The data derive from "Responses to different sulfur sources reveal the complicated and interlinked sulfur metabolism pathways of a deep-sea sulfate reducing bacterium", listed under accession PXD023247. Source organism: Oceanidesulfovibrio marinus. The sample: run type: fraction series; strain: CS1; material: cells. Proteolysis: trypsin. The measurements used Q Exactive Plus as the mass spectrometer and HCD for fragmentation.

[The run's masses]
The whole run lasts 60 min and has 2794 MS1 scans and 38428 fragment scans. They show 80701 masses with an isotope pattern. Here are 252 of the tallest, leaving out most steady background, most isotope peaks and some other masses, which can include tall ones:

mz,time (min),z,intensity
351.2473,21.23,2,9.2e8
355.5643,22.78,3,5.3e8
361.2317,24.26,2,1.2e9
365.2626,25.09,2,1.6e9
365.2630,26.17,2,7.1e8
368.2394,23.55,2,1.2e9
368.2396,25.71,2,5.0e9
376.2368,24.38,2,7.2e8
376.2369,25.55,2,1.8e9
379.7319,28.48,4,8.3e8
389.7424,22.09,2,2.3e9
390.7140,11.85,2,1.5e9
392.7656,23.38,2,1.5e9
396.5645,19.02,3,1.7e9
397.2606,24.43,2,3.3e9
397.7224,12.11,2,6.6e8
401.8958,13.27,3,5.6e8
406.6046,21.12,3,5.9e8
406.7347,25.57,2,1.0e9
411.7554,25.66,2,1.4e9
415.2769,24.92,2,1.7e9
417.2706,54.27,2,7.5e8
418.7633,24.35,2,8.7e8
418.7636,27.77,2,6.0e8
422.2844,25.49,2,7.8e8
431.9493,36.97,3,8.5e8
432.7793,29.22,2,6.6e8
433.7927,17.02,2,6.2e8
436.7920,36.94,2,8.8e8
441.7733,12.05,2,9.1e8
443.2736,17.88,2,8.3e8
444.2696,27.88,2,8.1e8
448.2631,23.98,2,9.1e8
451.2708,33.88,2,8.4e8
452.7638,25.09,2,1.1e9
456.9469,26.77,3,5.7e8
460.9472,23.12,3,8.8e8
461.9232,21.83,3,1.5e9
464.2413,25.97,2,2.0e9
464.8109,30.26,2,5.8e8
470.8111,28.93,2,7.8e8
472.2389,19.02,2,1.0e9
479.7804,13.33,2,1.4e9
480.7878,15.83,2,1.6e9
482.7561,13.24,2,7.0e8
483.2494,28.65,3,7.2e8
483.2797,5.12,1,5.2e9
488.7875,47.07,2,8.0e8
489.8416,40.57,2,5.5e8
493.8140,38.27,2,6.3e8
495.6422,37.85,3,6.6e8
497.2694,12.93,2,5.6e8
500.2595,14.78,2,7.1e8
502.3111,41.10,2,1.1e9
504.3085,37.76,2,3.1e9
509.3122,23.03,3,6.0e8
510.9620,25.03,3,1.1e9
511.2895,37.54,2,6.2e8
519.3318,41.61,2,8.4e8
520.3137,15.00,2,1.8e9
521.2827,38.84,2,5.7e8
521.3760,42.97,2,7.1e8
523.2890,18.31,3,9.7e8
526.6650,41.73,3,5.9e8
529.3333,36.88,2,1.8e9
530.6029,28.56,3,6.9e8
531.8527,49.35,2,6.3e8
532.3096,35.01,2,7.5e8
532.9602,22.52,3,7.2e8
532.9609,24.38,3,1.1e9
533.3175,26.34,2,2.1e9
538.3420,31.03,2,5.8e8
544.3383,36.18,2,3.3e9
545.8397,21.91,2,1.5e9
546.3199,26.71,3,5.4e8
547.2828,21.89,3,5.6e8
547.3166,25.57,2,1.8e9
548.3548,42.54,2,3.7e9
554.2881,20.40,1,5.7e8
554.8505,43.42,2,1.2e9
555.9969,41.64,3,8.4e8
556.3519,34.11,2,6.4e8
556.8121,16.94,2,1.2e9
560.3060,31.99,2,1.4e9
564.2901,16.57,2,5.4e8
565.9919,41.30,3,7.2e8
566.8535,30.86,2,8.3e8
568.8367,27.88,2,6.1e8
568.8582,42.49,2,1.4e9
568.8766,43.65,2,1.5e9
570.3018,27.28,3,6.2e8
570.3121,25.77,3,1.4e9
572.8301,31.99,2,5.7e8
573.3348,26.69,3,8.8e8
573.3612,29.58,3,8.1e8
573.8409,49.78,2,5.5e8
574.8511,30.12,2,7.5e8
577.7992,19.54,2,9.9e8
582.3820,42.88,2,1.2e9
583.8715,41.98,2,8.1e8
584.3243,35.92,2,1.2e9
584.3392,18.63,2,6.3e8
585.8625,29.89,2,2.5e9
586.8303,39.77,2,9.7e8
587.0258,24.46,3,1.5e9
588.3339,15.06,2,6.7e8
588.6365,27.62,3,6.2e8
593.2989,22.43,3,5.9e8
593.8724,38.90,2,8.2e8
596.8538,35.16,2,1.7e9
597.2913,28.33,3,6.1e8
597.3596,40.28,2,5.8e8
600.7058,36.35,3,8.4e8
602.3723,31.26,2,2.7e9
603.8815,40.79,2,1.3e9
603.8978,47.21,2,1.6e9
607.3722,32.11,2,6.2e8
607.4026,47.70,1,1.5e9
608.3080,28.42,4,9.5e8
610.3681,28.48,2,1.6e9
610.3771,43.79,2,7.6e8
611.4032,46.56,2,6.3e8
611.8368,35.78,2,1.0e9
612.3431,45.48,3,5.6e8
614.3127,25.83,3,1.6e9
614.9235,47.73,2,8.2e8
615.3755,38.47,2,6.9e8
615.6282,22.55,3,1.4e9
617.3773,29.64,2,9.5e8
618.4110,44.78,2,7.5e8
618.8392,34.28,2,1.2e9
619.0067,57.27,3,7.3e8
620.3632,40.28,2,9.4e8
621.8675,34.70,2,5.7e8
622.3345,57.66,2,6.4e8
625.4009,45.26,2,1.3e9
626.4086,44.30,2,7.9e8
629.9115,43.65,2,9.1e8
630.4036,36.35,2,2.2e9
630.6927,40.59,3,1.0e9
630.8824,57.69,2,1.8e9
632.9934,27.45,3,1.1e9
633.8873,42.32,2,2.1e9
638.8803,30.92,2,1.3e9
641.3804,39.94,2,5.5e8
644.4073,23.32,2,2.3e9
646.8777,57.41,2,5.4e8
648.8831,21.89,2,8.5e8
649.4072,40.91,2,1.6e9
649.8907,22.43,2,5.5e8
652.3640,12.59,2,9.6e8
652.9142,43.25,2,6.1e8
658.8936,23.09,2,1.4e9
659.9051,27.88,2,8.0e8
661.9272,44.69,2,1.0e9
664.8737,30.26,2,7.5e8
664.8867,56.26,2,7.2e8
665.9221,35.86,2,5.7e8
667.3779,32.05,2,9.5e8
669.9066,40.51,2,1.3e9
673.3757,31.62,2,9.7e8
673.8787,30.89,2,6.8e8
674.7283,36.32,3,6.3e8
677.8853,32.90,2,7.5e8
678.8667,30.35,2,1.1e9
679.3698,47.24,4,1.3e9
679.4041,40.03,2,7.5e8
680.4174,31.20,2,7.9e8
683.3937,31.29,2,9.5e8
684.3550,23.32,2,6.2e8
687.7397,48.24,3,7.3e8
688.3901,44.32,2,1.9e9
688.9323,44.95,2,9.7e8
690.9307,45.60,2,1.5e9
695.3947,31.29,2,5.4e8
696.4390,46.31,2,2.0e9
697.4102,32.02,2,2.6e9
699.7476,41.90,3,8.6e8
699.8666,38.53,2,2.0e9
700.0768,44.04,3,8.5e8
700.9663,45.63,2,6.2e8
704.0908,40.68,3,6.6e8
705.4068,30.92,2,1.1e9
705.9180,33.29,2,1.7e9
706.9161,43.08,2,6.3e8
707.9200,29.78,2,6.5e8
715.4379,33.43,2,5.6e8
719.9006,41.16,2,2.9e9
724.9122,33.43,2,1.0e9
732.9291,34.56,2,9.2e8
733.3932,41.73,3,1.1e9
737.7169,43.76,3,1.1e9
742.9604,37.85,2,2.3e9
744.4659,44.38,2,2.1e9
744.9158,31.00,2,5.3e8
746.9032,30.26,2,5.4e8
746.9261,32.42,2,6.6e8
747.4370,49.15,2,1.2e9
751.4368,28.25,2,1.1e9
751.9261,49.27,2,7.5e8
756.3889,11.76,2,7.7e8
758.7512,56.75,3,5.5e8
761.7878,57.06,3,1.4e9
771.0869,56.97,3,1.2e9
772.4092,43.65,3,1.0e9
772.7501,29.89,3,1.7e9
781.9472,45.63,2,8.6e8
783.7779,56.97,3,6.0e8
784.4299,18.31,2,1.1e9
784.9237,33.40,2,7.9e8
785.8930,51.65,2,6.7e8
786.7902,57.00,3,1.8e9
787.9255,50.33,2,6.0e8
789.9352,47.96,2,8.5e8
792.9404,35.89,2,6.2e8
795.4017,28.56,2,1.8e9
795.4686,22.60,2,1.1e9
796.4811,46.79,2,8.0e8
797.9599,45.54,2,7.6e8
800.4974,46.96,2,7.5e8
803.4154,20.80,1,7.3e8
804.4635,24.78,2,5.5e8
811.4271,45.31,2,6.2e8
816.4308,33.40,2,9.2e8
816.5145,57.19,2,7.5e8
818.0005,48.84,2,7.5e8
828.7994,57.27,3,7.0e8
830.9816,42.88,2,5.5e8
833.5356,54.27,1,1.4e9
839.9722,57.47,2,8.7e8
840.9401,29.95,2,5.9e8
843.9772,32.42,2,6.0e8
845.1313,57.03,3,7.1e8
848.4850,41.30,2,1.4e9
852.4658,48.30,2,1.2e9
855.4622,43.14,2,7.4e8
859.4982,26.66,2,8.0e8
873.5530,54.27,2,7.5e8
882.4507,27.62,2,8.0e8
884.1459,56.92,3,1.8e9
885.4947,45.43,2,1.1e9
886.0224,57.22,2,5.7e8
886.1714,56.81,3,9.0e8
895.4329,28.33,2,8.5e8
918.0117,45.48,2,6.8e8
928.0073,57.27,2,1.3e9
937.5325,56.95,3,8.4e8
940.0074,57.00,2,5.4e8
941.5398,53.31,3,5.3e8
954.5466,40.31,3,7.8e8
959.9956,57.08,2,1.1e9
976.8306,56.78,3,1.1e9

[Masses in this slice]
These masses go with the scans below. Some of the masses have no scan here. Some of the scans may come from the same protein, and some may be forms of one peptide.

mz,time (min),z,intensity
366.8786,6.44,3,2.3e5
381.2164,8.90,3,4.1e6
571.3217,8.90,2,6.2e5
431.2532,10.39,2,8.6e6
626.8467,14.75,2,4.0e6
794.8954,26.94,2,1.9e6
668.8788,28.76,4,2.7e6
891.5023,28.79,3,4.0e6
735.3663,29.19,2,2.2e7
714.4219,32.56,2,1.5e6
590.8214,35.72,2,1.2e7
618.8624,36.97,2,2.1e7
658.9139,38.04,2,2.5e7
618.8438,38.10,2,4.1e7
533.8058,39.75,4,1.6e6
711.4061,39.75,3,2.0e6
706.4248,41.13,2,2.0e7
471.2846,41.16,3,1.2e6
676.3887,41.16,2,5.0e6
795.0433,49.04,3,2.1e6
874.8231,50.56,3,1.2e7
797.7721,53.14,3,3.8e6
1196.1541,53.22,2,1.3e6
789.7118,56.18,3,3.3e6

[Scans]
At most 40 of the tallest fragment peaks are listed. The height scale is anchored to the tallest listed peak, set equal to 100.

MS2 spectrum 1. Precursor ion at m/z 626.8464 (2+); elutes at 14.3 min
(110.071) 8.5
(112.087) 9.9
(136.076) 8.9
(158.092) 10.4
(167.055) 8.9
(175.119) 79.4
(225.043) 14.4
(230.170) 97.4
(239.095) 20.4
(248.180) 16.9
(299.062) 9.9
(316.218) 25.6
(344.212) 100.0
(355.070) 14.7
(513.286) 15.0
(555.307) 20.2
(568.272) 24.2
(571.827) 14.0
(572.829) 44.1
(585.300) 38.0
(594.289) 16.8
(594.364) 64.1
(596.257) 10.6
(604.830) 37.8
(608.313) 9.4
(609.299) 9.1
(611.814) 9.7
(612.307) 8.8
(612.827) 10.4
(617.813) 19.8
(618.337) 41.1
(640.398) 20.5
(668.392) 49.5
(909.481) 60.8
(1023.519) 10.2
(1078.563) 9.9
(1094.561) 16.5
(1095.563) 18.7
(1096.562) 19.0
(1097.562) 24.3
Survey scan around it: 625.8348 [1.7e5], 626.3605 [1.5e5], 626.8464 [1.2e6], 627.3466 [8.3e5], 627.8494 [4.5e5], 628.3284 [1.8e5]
Rank 1: [TMT6plex]-NPNLPPSER
How sure: 0.95
Other contenders: none close
Protein: tRNA (guanosine(18)-2'-O)-methyltransferase (trmH, A0A6P1ZKN1)
Interpreted peaks:
mz,ion
112.09,immonium R-NH3
158.09,y1-NH3
175.12,y1
230.17,tag ion
316.22,a1
344.21,b1
555.31,b3
568.27,y5-NH3
585.30,y5
618.34,prec-NH3²⁺
640.40,a4
668.39,b4
909.48,y8
1078.56,b8

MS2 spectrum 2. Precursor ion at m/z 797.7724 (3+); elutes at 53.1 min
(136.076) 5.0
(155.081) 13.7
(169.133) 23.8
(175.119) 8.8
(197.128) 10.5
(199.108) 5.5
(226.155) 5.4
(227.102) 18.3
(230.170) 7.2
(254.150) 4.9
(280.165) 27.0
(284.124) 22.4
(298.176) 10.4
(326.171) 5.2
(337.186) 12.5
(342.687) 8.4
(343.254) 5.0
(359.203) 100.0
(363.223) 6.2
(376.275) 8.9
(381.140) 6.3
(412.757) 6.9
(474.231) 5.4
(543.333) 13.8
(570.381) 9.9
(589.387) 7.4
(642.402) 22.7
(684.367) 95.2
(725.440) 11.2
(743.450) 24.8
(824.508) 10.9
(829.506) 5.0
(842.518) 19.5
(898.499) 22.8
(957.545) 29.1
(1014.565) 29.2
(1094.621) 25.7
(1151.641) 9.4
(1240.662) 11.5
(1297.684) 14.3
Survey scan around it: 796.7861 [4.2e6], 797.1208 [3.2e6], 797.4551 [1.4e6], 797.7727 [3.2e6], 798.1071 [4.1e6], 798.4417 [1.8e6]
Rank 1: [TMT6plex]-LAEVTVDGPEGPVTIPLDPSR
How sure: 0.99
Other contenders: none close
Protein: NFACT RNA-binding domain-containing protein (DQK91_15105, A0A6P1ZGL4)
Interpreted peaks:
mz,ion
155.08,internal GP
169.13,internal PV-CO
175.12,y1
197.13,internal PV
199.11,internal PE-CO
227.10,internal PE
230.17,tag ion
254.15,internal GPV
280.17,internal PVT-H2O
284.12,internal GPE
298.18,internal PVT
326.17,internal PLD
342.69,y6²⁺
343.25,b1
359.20,y3
474.23,y4
543.33,b3
642.40,b4
684.37,y6
725.44,b5-H2O
743.45,b5
824.51,b6-H2O
842.52,b6
898.50,y8
957.55,b7
1014.57,b8
1094.62,y10
1151.64,y11
1240.66,b10
1297.68,b11

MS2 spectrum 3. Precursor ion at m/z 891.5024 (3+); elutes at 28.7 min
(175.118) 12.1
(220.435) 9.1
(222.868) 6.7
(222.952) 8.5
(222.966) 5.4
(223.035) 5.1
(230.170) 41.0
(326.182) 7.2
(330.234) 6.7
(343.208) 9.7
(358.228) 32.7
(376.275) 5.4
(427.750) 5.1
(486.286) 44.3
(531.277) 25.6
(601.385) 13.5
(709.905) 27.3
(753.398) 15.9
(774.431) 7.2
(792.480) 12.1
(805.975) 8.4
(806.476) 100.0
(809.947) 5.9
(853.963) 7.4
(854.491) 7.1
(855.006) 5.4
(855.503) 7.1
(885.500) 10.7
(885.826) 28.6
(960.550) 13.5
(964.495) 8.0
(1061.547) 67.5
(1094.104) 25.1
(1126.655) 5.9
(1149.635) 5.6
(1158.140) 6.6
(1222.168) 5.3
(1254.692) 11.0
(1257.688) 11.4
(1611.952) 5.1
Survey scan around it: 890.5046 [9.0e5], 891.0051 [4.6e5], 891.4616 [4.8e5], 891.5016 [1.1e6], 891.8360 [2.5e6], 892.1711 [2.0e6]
Rank 1: [TMT6plex]-QQPSLALSAEK[TMT6plex]PPNPQNAPAR
How sure: 0.99
Other contenders: none close
Protein: NFACT RNA-binding domain-containing protein (DQK91_15105, A0A6P1ZGL4)
Interpreted peaks:
mz,ion
175.12,y1
230.17,tag ion
326.18,y3-NH3
330.23,a1
343.21,y3
358.23,b1
486.29,b2
531.28,y10²⁺
709.91,y11²⁺
753.40,y7
774.43,y12²⁺
806.48,b11²⁺
809.95,y13²⁺
854.49,b6
855.01,b12²⁺
855.50,b12²⁺ 13C
885.50,prec-H2O³⁺
885.83,prec-NH3³⁺
960.55,b14²⁺
964.50,y9
1061.55,y10
1094.10,y19²⁺
1158.14,y20²⁺
1254.69,b10
1611.95,b11

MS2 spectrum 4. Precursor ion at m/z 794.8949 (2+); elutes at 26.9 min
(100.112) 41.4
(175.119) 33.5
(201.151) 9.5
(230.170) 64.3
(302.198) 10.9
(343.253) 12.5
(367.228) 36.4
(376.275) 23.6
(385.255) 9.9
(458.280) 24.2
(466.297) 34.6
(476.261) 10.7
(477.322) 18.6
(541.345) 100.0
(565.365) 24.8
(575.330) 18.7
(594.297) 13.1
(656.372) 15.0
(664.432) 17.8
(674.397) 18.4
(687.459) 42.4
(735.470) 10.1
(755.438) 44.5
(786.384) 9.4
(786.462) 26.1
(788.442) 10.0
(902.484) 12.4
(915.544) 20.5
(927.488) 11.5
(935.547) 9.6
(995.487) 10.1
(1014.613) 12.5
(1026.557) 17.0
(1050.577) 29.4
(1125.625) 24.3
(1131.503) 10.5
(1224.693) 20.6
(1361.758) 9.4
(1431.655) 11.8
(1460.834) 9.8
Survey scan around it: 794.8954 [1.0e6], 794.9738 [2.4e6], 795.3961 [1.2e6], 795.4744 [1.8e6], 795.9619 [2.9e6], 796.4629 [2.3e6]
Rank 1: [TMT6plex]-LDSSYAEAYANR
How sure: 0.90
Other contenders: none close
Protein: Uncharacterized protein (DQK91_01665, A0A6P1ZMY7)
Interpreted peaks:
mz,ion
175.12,y1
230.17,tag ion
343.25,b1
458.28,b2
594.30,y5
786.38,prec-NH3²⁺
995.49,b7
1131.50,y10

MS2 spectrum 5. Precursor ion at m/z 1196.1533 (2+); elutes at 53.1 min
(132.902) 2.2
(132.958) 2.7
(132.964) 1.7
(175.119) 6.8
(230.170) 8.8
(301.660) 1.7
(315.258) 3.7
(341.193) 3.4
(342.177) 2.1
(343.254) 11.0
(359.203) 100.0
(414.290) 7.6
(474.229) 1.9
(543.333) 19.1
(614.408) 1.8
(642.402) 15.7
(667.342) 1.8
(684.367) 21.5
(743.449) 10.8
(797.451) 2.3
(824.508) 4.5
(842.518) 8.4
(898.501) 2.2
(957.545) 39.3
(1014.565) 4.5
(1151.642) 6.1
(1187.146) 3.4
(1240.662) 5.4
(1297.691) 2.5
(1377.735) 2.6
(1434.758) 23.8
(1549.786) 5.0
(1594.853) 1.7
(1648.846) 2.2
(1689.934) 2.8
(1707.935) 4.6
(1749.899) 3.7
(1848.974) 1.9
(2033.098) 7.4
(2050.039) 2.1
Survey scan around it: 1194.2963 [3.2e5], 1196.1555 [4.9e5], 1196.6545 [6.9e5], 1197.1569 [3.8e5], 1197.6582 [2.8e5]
Same neutral mass as scan 2, in a different charge state and at about the same time. The peaks in common include that scan's b10, b11, y1, y3, y4, y6, y8 and y11.
Rank 1: [TMT6plex]-LAEVTVDGPEGPVTIPLDPSR
How sure: 0.99
Other contenders: none close
Protein: NFACT RNA-binding domain-containing protein (DQK91_15105, A0A6P1ZGL4)
Interpreted peaks:
mz,ion
175.12,y1
230.17,tag ion
315.26,a1
341.19,y3-H2O
342.18,y3-NH3
343.25,b1
359.20,y3
414.29,b2
474.23,y4
543.33,b3
614.41,a4
642.40,b4
667.34,y6-NH3
684.37,y6
743.45,b5
797.45,y7
824.51,b6-H2O
842.52,b6
898.50,y8
957.55,b7
1014.57,b8
1151.64,y11
1187.15,prec-H2O²⁺
1240.66,b10
1297.69,b11
1377.74,y13
1434.76,y14
1549.79,y15
1594.85,b14
1648.85,y16
1689.93,b15-H2O
1707.94,b15
1749.90,y17
1848.97,y18
2033.10,b18

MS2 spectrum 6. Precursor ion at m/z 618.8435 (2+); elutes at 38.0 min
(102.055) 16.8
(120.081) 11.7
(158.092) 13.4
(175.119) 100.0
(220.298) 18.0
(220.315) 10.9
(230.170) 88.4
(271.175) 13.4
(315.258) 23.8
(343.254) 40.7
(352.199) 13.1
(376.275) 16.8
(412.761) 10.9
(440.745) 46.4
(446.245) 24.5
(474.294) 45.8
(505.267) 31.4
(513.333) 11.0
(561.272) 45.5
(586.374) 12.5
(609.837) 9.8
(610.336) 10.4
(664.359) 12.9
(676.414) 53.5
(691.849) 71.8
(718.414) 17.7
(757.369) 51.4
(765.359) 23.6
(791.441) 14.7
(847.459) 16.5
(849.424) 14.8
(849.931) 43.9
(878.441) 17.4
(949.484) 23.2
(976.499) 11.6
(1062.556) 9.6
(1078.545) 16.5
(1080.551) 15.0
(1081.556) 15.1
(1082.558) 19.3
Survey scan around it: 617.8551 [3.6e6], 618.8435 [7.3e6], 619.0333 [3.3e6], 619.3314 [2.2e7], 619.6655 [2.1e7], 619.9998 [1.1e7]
Rank 1: [TMT6plex]-TDDGFLALR
How sure: 0.99
Other contenders: none close
Protein: NFACT RNA-binding domain-containing protein (DQK91_15105, A0A6P1ZGL4)
Interpreted peaks:
mz,ion
120.08,immonium F
158.09,y1-NH3
175.12,y1
230.17,tag ion
271.18,y2-NH3
446.25,b2
561.27,b3
609.84,prec-H2O²⁺
610.34,prec-NH3²⁺
676.41,y6
765.36,b5
791.44,y7
878.44,b6
949.48,b7

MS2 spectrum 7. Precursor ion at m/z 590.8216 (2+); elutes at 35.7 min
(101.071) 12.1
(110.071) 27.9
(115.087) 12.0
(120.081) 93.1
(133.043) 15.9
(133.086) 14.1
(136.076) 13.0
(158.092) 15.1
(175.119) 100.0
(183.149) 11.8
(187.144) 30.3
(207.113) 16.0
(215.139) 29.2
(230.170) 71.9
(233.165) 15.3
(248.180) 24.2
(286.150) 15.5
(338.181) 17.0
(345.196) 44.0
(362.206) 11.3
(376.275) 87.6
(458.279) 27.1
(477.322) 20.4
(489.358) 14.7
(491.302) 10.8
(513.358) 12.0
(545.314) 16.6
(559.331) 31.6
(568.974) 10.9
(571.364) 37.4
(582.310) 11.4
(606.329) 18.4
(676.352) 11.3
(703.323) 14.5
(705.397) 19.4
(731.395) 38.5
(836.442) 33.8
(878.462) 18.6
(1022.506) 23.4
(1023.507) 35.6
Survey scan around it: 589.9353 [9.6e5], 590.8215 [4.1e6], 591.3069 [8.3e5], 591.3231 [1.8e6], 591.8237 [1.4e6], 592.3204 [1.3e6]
Rank 1: [TMT6plex]-DILC[Carbamidomethyl]FQR
How sure: 0.99
Other contenders: none close
Protein: DUF89 family protein (DQK91_10205, A0A6P1ZHA8)
Interpreted peaks:
mz,ion
101.07,immonium Q
120.08,immonium F
133.04,immonium C(cam)
158.09,y1-NH3
175.12,y1
230.17,tag ion
286.15,y2-NH3
345.20,b1
458.28,b2
571.36,b3
582.31,prec-NH3²⁺
731.40,b4
836.44,y6
878.46,b5

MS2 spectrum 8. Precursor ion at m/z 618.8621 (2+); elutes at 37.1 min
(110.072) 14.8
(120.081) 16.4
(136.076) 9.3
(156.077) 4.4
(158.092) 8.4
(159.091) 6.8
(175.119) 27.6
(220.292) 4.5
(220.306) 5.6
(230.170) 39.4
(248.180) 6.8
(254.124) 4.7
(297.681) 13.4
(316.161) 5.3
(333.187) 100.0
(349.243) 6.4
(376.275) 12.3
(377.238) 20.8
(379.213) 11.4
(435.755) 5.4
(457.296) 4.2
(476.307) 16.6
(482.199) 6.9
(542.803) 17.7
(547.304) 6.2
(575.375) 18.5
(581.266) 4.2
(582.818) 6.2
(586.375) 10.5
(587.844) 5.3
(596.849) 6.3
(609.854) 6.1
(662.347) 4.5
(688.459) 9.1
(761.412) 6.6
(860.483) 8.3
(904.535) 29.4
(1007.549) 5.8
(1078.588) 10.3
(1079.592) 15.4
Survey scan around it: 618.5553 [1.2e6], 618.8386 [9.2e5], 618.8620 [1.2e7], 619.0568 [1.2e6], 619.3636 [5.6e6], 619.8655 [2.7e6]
Rank 1: [TMT6plex]-FVVITDGTR
How sure: 0.99
Other contenders: none close
Protein: DUF89 family protein (DQK91_10205, A0A6P1ZHA8)
Interpreted peaks:
mz,ion
120.08,immonium F
158.09,y1-NH3
175.12,y1
230.17,tag ion
316.16,y3-NH3
333.19,y3
349.24,a1
377.24,b1
476.31,b2
575.38,b3
609.85,prec-H2O²⁺
662.35,y6
688.46,b4
761.41,y7
860.48,y8
904.54,b6

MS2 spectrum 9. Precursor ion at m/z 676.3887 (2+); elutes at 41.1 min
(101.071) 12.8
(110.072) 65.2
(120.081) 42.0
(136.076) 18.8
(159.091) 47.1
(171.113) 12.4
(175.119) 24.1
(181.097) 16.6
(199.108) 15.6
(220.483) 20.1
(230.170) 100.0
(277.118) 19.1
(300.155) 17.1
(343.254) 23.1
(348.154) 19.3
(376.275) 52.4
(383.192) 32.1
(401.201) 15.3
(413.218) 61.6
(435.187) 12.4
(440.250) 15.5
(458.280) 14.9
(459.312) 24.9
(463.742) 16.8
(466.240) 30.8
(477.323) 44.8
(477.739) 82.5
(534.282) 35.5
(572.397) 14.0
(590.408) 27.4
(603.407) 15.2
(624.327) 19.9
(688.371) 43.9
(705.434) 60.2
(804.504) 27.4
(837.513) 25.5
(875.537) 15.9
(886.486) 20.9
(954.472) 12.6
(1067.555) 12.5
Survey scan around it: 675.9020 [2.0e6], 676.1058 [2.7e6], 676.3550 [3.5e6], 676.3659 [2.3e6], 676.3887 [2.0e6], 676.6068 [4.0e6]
Rank 1: LSFEAVDLTK[TMT6plex]
How sure: 0.99
Other contenders: none close
Protein: Methyltransferase domain-containing protein (E8L03_01240, A0ABX6NC21)
Interpreted peaks:
mz,ion
120.08,immonium F
230.17,tag ion
300.16,internal EAV
348.15,internal FEA
376.28,y1
435.19,internal SFEA
459.31,y2-H2O
477.32,y2
572.40,y3-H2O
590.41,y3
705.43,y4
804.50,y5
875.54,y6

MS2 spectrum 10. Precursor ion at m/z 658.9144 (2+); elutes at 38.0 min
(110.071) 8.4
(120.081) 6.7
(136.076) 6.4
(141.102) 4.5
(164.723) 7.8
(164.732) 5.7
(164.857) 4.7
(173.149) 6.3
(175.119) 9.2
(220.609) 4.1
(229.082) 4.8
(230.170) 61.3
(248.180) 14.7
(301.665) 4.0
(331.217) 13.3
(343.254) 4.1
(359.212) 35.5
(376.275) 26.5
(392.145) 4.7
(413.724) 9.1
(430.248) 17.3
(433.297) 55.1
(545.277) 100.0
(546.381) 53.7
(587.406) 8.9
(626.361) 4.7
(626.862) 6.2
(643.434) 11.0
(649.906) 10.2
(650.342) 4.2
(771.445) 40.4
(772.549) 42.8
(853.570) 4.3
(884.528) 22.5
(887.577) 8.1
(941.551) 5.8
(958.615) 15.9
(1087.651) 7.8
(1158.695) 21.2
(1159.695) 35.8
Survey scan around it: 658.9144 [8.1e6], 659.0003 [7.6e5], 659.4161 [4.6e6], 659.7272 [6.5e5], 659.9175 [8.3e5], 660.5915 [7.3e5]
Rank 1: [TMT6plex]-EADLIIGK[TMT6plex]
How sure: 0.99
Other contenders: none close
Protein: DUF89 family protein (DQK91_10205, A0A6P1ZHA8)
Interpreted peaks:
mz,ion
230.17,tag ion
331.22,a1
359.21,b1
376.28,y1
430.25,b2
433.30,y2
545.28,b3
546.38,y3
649.91,prec-H2O²⁺
771.45,b5
772.55,y5
884.53,b6
887.58,y6
941.55,b7
958.62,y7

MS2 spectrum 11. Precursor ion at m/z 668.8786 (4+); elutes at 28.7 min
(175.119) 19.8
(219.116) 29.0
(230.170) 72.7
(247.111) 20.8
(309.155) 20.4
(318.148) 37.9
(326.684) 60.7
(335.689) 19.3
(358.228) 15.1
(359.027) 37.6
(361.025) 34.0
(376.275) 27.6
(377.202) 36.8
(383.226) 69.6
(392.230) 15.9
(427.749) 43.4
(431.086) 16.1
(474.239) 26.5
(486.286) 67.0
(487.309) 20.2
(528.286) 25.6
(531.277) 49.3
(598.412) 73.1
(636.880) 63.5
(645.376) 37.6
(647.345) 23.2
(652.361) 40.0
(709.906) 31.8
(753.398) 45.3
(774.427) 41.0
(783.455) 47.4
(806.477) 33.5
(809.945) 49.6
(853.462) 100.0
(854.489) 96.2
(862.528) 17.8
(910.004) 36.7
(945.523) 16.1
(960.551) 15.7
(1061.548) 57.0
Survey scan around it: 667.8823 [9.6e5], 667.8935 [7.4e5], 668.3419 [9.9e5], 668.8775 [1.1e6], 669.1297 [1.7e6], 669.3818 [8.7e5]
The same neutral mass as scan 3, at another charge and at about the same time. The peaks in common include that scan's b14²⁺, y1, y7, y10, y10²⁺, y11²⁺, y12²⁺ and y13²⁺.
Rank 1: [TMT6plex]-QQPSLALSAEK[TMT6plex]PPNPQNAPAR
How sure: 0.99
Other contenders: none close
Protein: NFACT RNA-binding domain-containing protein (DQK91_15105, A0A6P1ZGL4)
Interpreted peaks:
mz,ion
175.12,y1
230.17,tag ion
309.16,internal PPN
358.23,b1
377.20,y7²⁺
474.24,y9-NH3²⁺
486.29,b2
487.31,internal EK[TMT6plex]
528.29,y5
531.28,y10²⁺
645.38,internal SAEK[TMT6plex]
652.36,b4-H2O
709.91,y11²⁺
753.40,y7
774.43,y12²⁺
783.46,b5
806.48,b11²⁺
809.95,y13²⁺
853.46,y14²⁺
854.49,b6
910.00,y15²⁺
945.52,y16²⁺
960.55,b14²⁺
1061.55,y10

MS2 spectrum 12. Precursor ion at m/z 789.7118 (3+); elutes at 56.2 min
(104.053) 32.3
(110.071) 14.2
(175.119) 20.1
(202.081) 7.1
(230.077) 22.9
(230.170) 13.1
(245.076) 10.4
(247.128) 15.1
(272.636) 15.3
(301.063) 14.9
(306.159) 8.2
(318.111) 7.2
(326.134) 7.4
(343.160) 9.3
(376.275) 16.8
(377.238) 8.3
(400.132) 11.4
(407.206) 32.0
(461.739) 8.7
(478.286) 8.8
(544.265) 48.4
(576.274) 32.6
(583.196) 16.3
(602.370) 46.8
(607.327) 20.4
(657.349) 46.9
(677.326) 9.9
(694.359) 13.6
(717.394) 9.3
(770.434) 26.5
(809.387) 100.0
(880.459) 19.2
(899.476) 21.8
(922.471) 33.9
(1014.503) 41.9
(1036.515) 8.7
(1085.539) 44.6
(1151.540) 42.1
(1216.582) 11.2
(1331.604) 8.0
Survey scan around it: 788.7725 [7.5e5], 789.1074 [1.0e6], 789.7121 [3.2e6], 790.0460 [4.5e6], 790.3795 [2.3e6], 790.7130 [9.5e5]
Rank 1: [TMT6plex]-FTESDLNDMADEIIHTMR
How sure: 0.99
Other contenders: none close
Protein: DUF89 family protein (DQK91_10205, A0A6P1ZHA8)
Interpreted peaks:
mz,ion
104.05,immonium M
110.07,immonium H
175.12,y1
202.08,internal ND-CO
230.08,internal ND
230.17,tag ion
245.08,internal DE
272.64,y4²⁺
306.16,y2
318.11,internal DMA
343.16,internal DLN
377.24,b1
407.21,y3
478.29,b2
544.27,y4
607.33,b3
657.35,y5
694.36,b4
770.43,y6
809.39,b5
899.48,y7
922.47,b6
1014.50,y8
1036.52,b7
1085.54,y9
1151.54,b8
1216.58,y10
1331.60,y11

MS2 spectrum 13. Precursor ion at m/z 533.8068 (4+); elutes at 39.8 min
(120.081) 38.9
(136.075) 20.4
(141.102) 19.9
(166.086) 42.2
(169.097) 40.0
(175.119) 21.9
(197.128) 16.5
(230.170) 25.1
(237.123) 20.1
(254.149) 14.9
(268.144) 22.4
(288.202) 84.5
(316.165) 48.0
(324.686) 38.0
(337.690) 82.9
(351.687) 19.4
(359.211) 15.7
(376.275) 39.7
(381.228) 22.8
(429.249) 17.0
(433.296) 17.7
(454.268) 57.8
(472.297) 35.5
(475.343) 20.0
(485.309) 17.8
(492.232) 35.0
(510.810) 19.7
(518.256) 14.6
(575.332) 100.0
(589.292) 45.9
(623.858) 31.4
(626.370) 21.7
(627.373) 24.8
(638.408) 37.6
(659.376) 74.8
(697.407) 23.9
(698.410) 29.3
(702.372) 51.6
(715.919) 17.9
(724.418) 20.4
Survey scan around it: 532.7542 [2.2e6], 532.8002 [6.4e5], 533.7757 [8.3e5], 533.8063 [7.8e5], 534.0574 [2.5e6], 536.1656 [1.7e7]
Rank 1: [TMT6plex]-RLHGVDLEPAIIADDIR
How sure: 0.99
Other contenders: none close
Protein: Methyltransferase domain-containing protein (E8L03_01240, A0ABX6NC21)
Interpreted peaks:
mz,ion
141.10,internal PA-CO
169.10,internal PA
175.12,y1
230.17,tag ion
288.20,y2
454.27,b6²⁺
510.81,b7²⁺
518.26,y4
575.33,b8²⁺
589.29,y5
623.86,b9²⁺
659.38,b10²⁺
702.37,y6
715.92,b11²⁺

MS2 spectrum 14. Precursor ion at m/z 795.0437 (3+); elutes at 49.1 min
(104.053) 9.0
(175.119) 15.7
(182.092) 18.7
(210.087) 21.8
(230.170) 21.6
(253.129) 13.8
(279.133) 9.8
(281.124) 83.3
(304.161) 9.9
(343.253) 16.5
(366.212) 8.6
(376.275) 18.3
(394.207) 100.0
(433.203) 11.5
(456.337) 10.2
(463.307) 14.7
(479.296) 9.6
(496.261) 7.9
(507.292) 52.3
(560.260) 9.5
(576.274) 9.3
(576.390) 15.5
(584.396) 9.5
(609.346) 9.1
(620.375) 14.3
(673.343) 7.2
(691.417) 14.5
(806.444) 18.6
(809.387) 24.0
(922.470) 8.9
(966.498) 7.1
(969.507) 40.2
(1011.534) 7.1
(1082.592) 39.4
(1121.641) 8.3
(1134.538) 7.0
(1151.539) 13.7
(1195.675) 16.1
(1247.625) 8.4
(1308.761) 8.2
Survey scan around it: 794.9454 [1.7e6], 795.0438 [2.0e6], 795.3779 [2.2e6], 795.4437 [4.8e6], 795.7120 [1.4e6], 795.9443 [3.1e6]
Compared with scan 12, this peptide measures about 16.00 Da heavier. The peaks in common include that scan's b5, b6, b8 and y1. Shifted by that mass: scan 12's y4 to 560.26, y5 to 673.34.
Rank 1: [TMT6plex]-FTESDLNDMADEIIHTM[Oxidation]R
How sure: 0.90
Other contenders: none close
Protein: DUF89 family protein (DQK91_10205, A0A6P1ZHA8)
Interpreted peaks:
mz,ion
104.05,immonium M
175.12,y1
230.17,tag ion
496.26,y4-CH4SO
560.26,y4
609.35,y5-CH4SO
673.34,y5
809.39,b5
922.47,b6
966.50,y8-CH4SO
1151.54,b8
Probably mixed in: [TMT6plex]-LLGAPTFLDEER, charge 2, m/z 795.44; its peaks: y2 304.16, y3 433.20, b2 456.34, b4 584.40, y10 1134.54, y11 1247.63

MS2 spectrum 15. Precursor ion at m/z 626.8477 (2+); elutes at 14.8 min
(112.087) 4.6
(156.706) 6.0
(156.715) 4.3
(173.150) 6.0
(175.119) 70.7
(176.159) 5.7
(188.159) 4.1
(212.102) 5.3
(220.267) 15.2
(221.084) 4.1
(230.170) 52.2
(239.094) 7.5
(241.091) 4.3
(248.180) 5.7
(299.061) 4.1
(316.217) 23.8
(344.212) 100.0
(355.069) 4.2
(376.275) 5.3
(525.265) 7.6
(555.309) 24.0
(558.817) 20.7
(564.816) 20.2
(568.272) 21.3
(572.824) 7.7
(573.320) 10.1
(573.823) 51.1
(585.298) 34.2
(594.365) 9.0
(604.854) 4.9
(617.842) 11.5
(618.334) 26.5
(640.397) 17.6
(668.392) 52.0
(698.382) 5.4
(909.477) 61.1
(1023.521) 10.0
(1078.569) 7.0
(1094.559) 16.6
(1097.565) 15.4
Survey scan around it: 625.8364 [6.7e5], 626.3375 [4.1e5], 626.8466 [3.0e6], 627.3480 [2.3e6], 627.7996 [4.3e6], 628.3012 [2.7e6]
The same precursor as scan 1. The peaks in common include scan 1's b1, b3, b4, b8, y1, y5 and y8.
Rank 1: [TMT6plex]-NPNLPPSER
How sure: 0.99
Other contenders: none close
Protein: tRNA (guanosine(18)-2'-O)-methyltransferase (trmH, A0A6P1ZKN1)
Interpreted peaks:
mz,ion
112.09,immonium R-NH3
175.12,y1
212.10,internal PN
230.17,tag ion
316.22,a1
344.21,b1
555.31,b3
568.27,y5-NH3
585.30,y5
617.84,prec-H2O²⁺
618.33,prec-NH3²⁺
640.40,a4
668.39,b4
698.38,y6
909.48,y8
1078.57,b8

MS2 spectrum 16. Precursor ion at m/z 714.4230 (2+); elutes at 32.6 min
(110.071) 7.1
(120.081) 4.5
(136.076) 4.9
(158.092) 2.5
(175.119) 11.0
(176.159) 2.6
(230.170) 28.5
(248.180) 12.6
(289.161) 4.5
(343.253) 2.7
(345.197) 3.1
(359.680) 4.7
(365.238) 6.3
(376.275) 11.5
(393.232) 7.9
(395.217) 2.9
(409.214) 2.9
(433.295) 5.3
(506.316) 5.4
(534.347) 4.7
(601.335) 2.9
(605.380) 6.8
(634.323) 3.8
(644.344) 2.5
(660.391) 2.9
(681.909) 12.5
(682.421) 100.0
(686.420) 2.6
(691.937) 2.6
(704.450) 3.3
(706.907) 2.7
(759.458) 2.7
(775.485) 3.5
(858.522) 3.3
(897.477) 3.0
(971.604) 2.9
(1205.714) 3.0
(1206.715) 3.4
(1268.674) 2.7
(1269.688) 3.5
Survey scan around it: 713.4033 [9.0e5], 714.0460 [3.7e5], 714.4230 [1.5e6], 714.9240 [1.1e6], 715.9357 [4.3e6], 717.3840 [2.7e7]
Rank 1: [TMT6plex]-YLM[Oxidation]AVATGK[TMT6plex]
How sure: 0.99
Other contenders: none close
Protein: Methyltransferase domain-containing protein (E8L03_01240, A0ABX6NC21)
Interpreted peaks:
mz,ion
136.08,immonium Y
230.17,tag ion
365.24,a1
376.28,y1
393.23,b1
433.30,y2
506.32,b2
534.35,y3
605.38,y4
660.39,b4-CH4SO
682.42,prec-CH4SO²⁺
704.45,y5
759.46,b5-CH4SO
775.49,y6
858.52,y7-CH4SO
971.60,y8-CH4SO

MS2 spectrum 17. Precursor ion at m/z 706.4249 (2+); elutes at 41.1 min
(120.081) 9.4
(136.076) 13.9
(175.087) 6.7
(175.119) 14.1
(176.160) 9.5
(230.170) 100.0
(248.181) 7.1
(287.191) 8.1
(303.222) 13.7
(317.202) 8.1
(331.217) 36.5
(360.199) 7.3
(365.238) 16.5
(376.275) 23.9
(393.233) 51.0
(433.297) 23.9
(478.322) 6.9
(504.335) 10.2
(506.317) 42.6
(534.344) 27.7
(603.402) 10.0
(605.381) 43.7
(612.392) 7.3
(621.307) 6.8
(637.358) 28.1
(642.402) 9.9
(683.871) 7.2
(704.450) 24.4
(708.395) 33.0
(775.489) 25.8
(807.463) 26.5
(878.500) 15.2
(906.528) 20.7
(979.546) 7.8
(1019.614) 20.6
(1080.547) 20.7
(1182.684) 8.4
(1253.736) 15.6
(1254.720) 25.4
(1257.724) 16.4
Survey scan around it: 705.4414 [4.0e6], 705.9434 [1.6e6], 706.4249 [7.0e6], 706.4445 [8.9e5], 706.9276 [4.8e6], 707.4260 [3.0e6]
Compared with scan 16, the neutral mass is about 16.00 Da lighter. The peaks in common include that scan's b1, b2, y1, y2, y3, y4, y5 and y6.
Rank 1: [TMT6plex]-YLMAVATGK[TMT6plex]
How sure: 0.99
Other contenders: none close
Protein: Methyltransferase domain-containing protein (E8L03_01240, A0ABX6NC21)
Interpreted peaks:
mz,ion
136.08,immonium Y
230.17,tag ion
365.24,a1
376.28,y1
393.23,b1
433.30,y2
478.32,a2
506.32,b2
534.34,y3
605.38,y4
637.36,b3
704.45,y5
708.40,b4
775.49,y6
807.46,b5
878.50,b6
906.53,y7
979.55,b7
1019.61,y8

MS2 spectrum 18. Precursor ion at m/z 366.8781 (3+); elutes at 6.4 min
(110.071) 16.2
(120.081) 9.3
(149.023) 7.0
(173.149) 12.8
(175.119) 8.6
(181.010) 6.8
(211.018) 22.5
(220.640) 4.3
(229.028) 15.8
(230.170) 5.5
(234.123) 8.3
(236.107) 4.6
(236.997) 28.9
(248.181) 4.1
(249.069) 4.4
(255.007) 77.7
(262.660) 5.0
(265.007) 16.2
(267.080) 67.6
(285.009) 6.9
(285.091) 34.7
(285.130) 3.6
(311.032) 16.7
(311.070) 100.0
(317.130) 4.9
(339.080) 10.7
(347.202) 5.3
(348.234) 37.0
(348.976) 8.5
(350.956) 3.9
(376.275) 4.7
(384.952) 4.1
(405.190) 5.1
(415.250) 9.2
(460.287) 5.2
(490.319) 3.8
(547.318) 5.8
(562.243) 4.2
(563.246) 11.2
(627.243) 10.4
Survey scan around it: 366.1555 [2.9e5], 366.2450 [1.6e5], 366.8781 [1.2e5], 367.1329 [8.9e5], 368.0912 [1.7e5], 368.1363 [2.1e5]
Rank 1: [TMT6plex]-ANHSLATR
How sure: 0.90
Other contenders: none close
Protein: NFACT RNA-binding domain-containing protein (DQK91_15105, A0A6P1ZGL4)
Interpreted peaks:
mz,ion
110.07,immonium H
175.12,y1
230.17,tag ion
347.20,y3
415.25,b2
460.29,y4
547.32,y5

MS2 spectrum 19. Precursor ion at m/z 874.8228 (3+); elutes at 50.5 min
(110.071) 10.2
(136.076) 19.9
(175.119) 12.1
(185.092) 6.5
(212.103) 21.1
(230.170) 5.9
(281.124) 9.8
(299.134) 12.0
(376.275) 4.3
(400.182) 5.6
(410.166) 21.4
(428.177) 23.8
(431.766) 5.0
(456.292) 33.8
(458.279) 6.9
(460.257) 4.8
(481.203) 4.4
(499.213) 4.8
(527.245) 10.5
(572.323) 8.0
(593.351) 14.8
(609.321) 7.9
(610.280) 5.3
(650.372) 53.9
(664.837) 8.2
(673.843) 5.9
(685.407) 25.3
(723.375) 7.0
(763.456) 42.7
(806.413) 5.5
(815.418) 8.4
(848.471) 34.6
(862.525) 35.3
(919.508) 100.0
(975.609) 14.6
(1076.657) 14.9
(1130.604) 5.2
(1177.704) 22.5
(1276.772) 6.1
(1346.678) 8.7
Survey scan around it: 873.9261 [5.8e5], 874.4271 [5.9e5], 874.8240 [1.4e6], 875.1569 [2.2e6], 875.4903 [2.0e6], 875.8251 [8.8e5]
Rank 1: [TMT6plex]-LDNIYAPNSEVTTLVLGHPAIR
How sure: 0.99
Other contenders: none close
Protein: NFACT RNA-binding domain-containing protein (DQK91_15105, A0A6P1ZGL4)
Interpreted peaks:
mz,ion
110.07,immonium H
136.08,immonium Y
175.12,y1
212.10,internal PN
230.17,tag ion
281.12,internal PNS-H2O
299.13,internal PNS
428.18,internal PNSE
431.77,y8²⁺
456.29,y4
458.28,b2
527.25,internal PNSEV
572.32,b3
593.35,y5
650.37,y6
685.41,b4
763.46,y7
848.47,b5
862.53,y8
919.51,b6
975.61,y9
1076.66,y10
1130.60,b8
1177.70,y11
1276.77,y12
1346.68,b10

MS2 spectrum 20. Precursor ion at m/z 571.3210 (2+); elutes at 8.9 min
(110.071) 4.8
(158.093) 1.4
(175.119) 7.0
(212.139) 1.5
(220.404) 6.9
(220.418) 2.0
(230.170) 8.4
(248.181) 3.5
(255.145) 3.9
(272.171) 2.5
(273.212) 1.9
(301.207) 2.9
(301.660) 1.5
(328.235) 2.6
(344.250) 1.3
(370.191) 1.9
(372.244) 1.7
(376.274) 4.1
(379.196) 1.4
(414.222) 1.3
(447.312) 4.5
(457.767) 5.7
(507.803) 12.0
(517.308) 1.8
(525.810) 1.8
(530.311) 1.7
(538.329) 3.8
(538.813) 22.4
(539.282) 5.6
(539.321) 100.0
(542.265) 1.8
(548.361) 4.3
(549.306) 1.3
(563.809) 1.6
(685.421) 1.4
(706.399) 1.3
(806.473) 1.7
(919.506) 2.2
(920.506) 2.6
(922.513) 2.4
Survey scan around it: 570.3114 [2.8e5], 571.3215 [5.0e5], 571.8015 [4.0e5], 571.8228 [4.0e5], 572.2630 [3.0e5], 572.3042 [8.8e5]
Rank 1: [TMT6plex]-AAM[Oxidation]HTLPR
How sure: 0.90
Other contenders: none close
Protein: NFACT RNA-binding domain-containing protein (DQK91_15105, A0A6P1ZGL4)
Interpreted peaks:
mz,ion
110.07,immonium H
158.09,y1-NH3
175.12,y1
230.17,tag ion
255.15,y2-NH3
272.17,y2
273.21,a1
301.21,b1
344.25,a2
370.19,b5-H2O²⁺
372.24,b2
379.20,b5²⁺
539.32,prec-CH4SO²⁺
706.40,y6-CH4SO
806.47,b6-CH4SO

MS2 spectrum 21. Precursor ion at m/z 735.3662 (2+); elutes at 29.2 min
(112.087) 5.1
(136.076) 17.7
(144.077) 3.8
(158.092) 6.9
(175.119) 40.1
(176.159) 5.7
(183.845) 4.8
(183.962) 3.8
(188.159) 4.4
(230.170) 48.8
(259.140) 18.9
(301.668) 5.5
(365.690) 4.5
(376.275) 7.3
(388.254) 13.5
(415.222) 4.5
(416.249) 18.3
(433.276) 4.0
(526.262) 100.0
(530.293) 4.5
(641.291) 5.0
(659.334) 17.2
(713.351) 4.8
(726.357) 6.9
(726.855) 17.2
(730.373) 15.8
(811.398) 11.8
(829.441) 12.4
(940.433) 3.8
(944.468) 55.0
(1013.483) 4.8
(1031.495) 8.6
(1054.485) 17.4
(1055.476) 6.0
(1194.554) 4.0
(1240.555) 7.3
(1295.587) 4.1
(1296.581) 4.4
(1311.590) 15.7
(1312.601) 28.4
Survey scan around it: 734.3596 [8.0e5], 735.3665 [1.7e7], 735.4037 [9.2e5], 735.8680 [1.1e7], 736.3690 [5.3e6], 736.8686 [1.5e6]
Rank 1: [TMT6plex]-WNEAVDSYTR
How sure: 0.99
Other contenders: none close
Protein: Uncharacterized protein (DQK91_01665, A0A6P1ZMY7)
Interpreted peaks:
mz,ion
112.09,immonium R-NH3
136.08,immonium Y
158.09,y1-NH3
175.12,y1
230.17,tag ion
259.14,y2-NH3
388.25,a1
416.25,b1
526.26,y4
530.29,b2
641.29,y5
659.33,b3
713.35,b4-NH3
726.36,prec-H2O²⁺
726.86,prec-NH3²⁺
730.37,b4
811.40,y7
829.44,b5
940.43,y8
944.47,b6
1013.48,b7-H2O
1031.50,b7
1054.49,y9
1194.55,b8

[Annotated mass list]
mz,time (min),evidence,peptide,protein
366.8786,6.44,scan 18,[TMT6plex]-ANHSLATR,NFACT RNA-binding domain-containing protein (A0A6P1ZGL4)
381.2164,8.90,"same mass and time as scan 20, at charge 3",[TMT6plex]-AAM[Oxidation]HTLPR,NFACT RNA-binding domain-containing protein (A0A6P1ZGL4)
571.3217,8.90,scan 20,[TMT6plex]-AAM[Oxidation]HTLPR,NFACT RNA-binding domain-containing protein (A0A6P1ZGL4)
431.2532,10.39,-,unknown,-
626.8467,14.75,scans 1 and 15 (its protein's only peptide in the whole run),[TMT6plex]-NPNLPPSER,trmH (rests on one peptide)
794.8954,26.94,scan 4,[TMT6plex]-LDSSYAEAYANR,Uncharacterized protein (A0A6P1ZMY7)
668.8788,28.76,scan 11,[TMT6plex]-QQPSLALSAEK[TMT6plex]PPNPQNAPAR,NFACT RNA-binding domain-containing protein (A0A6P1ZGL4)
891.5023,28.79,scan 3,[TMT6plex]-QQPSLALSAEK[TMT6plex]PPNPQNAPAR,NFACT RNA-binding domain-containing protein (A0A6P1ZGL4)
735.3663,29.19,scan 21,[TMT6plex]-WNEAVDSYTR,Uncharacterized protein (A0A6P1ZMY7)
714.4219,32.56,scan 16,[TMT6plex]-YLM[Oxidation]AVATGK[TMT6plex],Methyltransferase domain-containing protein (A0ABX6NC21)
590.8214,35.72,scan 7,[TMT6plex]-DILC[Carbamidomethyl]FQR,DUF89 family protein (A0A6P1ZHA8)
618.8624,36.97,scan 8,[TMT6plex]-FVVITDGTR,DUF89 family protein (A0A6P1ZHA8)
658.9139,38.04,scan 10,[TMT6plex]-EADLIIGK[TMT6plex],DUF89 family protein (A0A6P1ZHA8)
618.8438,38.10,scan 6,[TMT6plex]-TDDGFLALR,NFACT RNA-binding domain-containing protein (A0A6P1ZGL4)
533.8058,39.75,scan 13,[TMT6plex]-RLHGVDLEPAIIADDIR,Methyltransferase domain-containing protein (A0ABX6NC21)
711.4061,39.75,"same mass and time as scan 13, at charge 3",[TMT6plex]-RLHGVDLEPAIIADDIR,Methyltransferase domain-containing protein (A0ABX6NC21)
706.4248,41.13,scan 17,[TMT6plex]-YLMAVATGK[TMT6plex],Methyltransferase domain-containing protein (A0ABX6NC21)
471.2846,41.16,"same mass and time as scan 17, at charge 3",[TMT6plex]-YLMAVATGK[TMT6plex],Methyltransferase domain-containing protein (A0ABX6NC21)
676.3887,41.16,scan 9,LSFEAVDLTK[TMT6plex],Methyltransferase domain-containing protein (A0ABX6NC21)
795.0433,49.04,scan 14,[TMT6plex]-FTESDLNDMADEIIHTM[Oxidation]R,DUF89 family protein (A0A6P1ZHA8)
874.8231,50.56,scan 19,[TMT6plex]-LDNIYAPNSEVTTLVLGHPAIR,NFACT RNA-binding domain-containing protein (A0A6P1ZGL4)
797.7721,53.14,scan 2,[TMT6plex]-LAEVTVDGPEGPVTIPLDPSR,NFACT RNA-binding domain-containing protein (A0A6P1ZGL4)
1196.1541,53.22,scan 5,[TMT6plex]-LAEVTVDGPEGPVTIPLDPSR,NFACT RNA-binding domain-containing protein (A0A6P1ZGL4)
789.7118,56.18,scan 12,[TMT6plex]-FTESDLNDMADEIIHTMR,DUF89 family protein (A0A6P1ZHA8)

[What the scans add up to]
- Scans 2, 3, 5, 6, 11, 18, 19 and 20: 6 peptides of NFACT RNA-binding domain-containing protein (DQK91_15105, A0A6P1ZGL4). These scans cover residues 45-66, 78-98, 317-324, 328-348, 419-427 and 433-440 of its 539 residues.
- Scans 4 and 21: 2 peptides of Uncharacterized protein (DQK91_01665, A0A6P1ZMY7). These scans cover residues 187-196 and 200-211 of its 245 residues.
- Scans 7, 8, 10, 12 and 14: 4 peptides of DUF89 family protein (DQK91_10205, A0A6P1ZHA8). These scans cover residues 333-341, 359-366, 384-390 and 410-427 of its 585 residues.
- Scans 9, 13, 16 and 17: 3 peptides of Methyltransferase domain-containing protein (E8L03_01240, A0ABX6NC21). These scans cover residues 247-263, 271-280 and 382-390 of its 391 residues.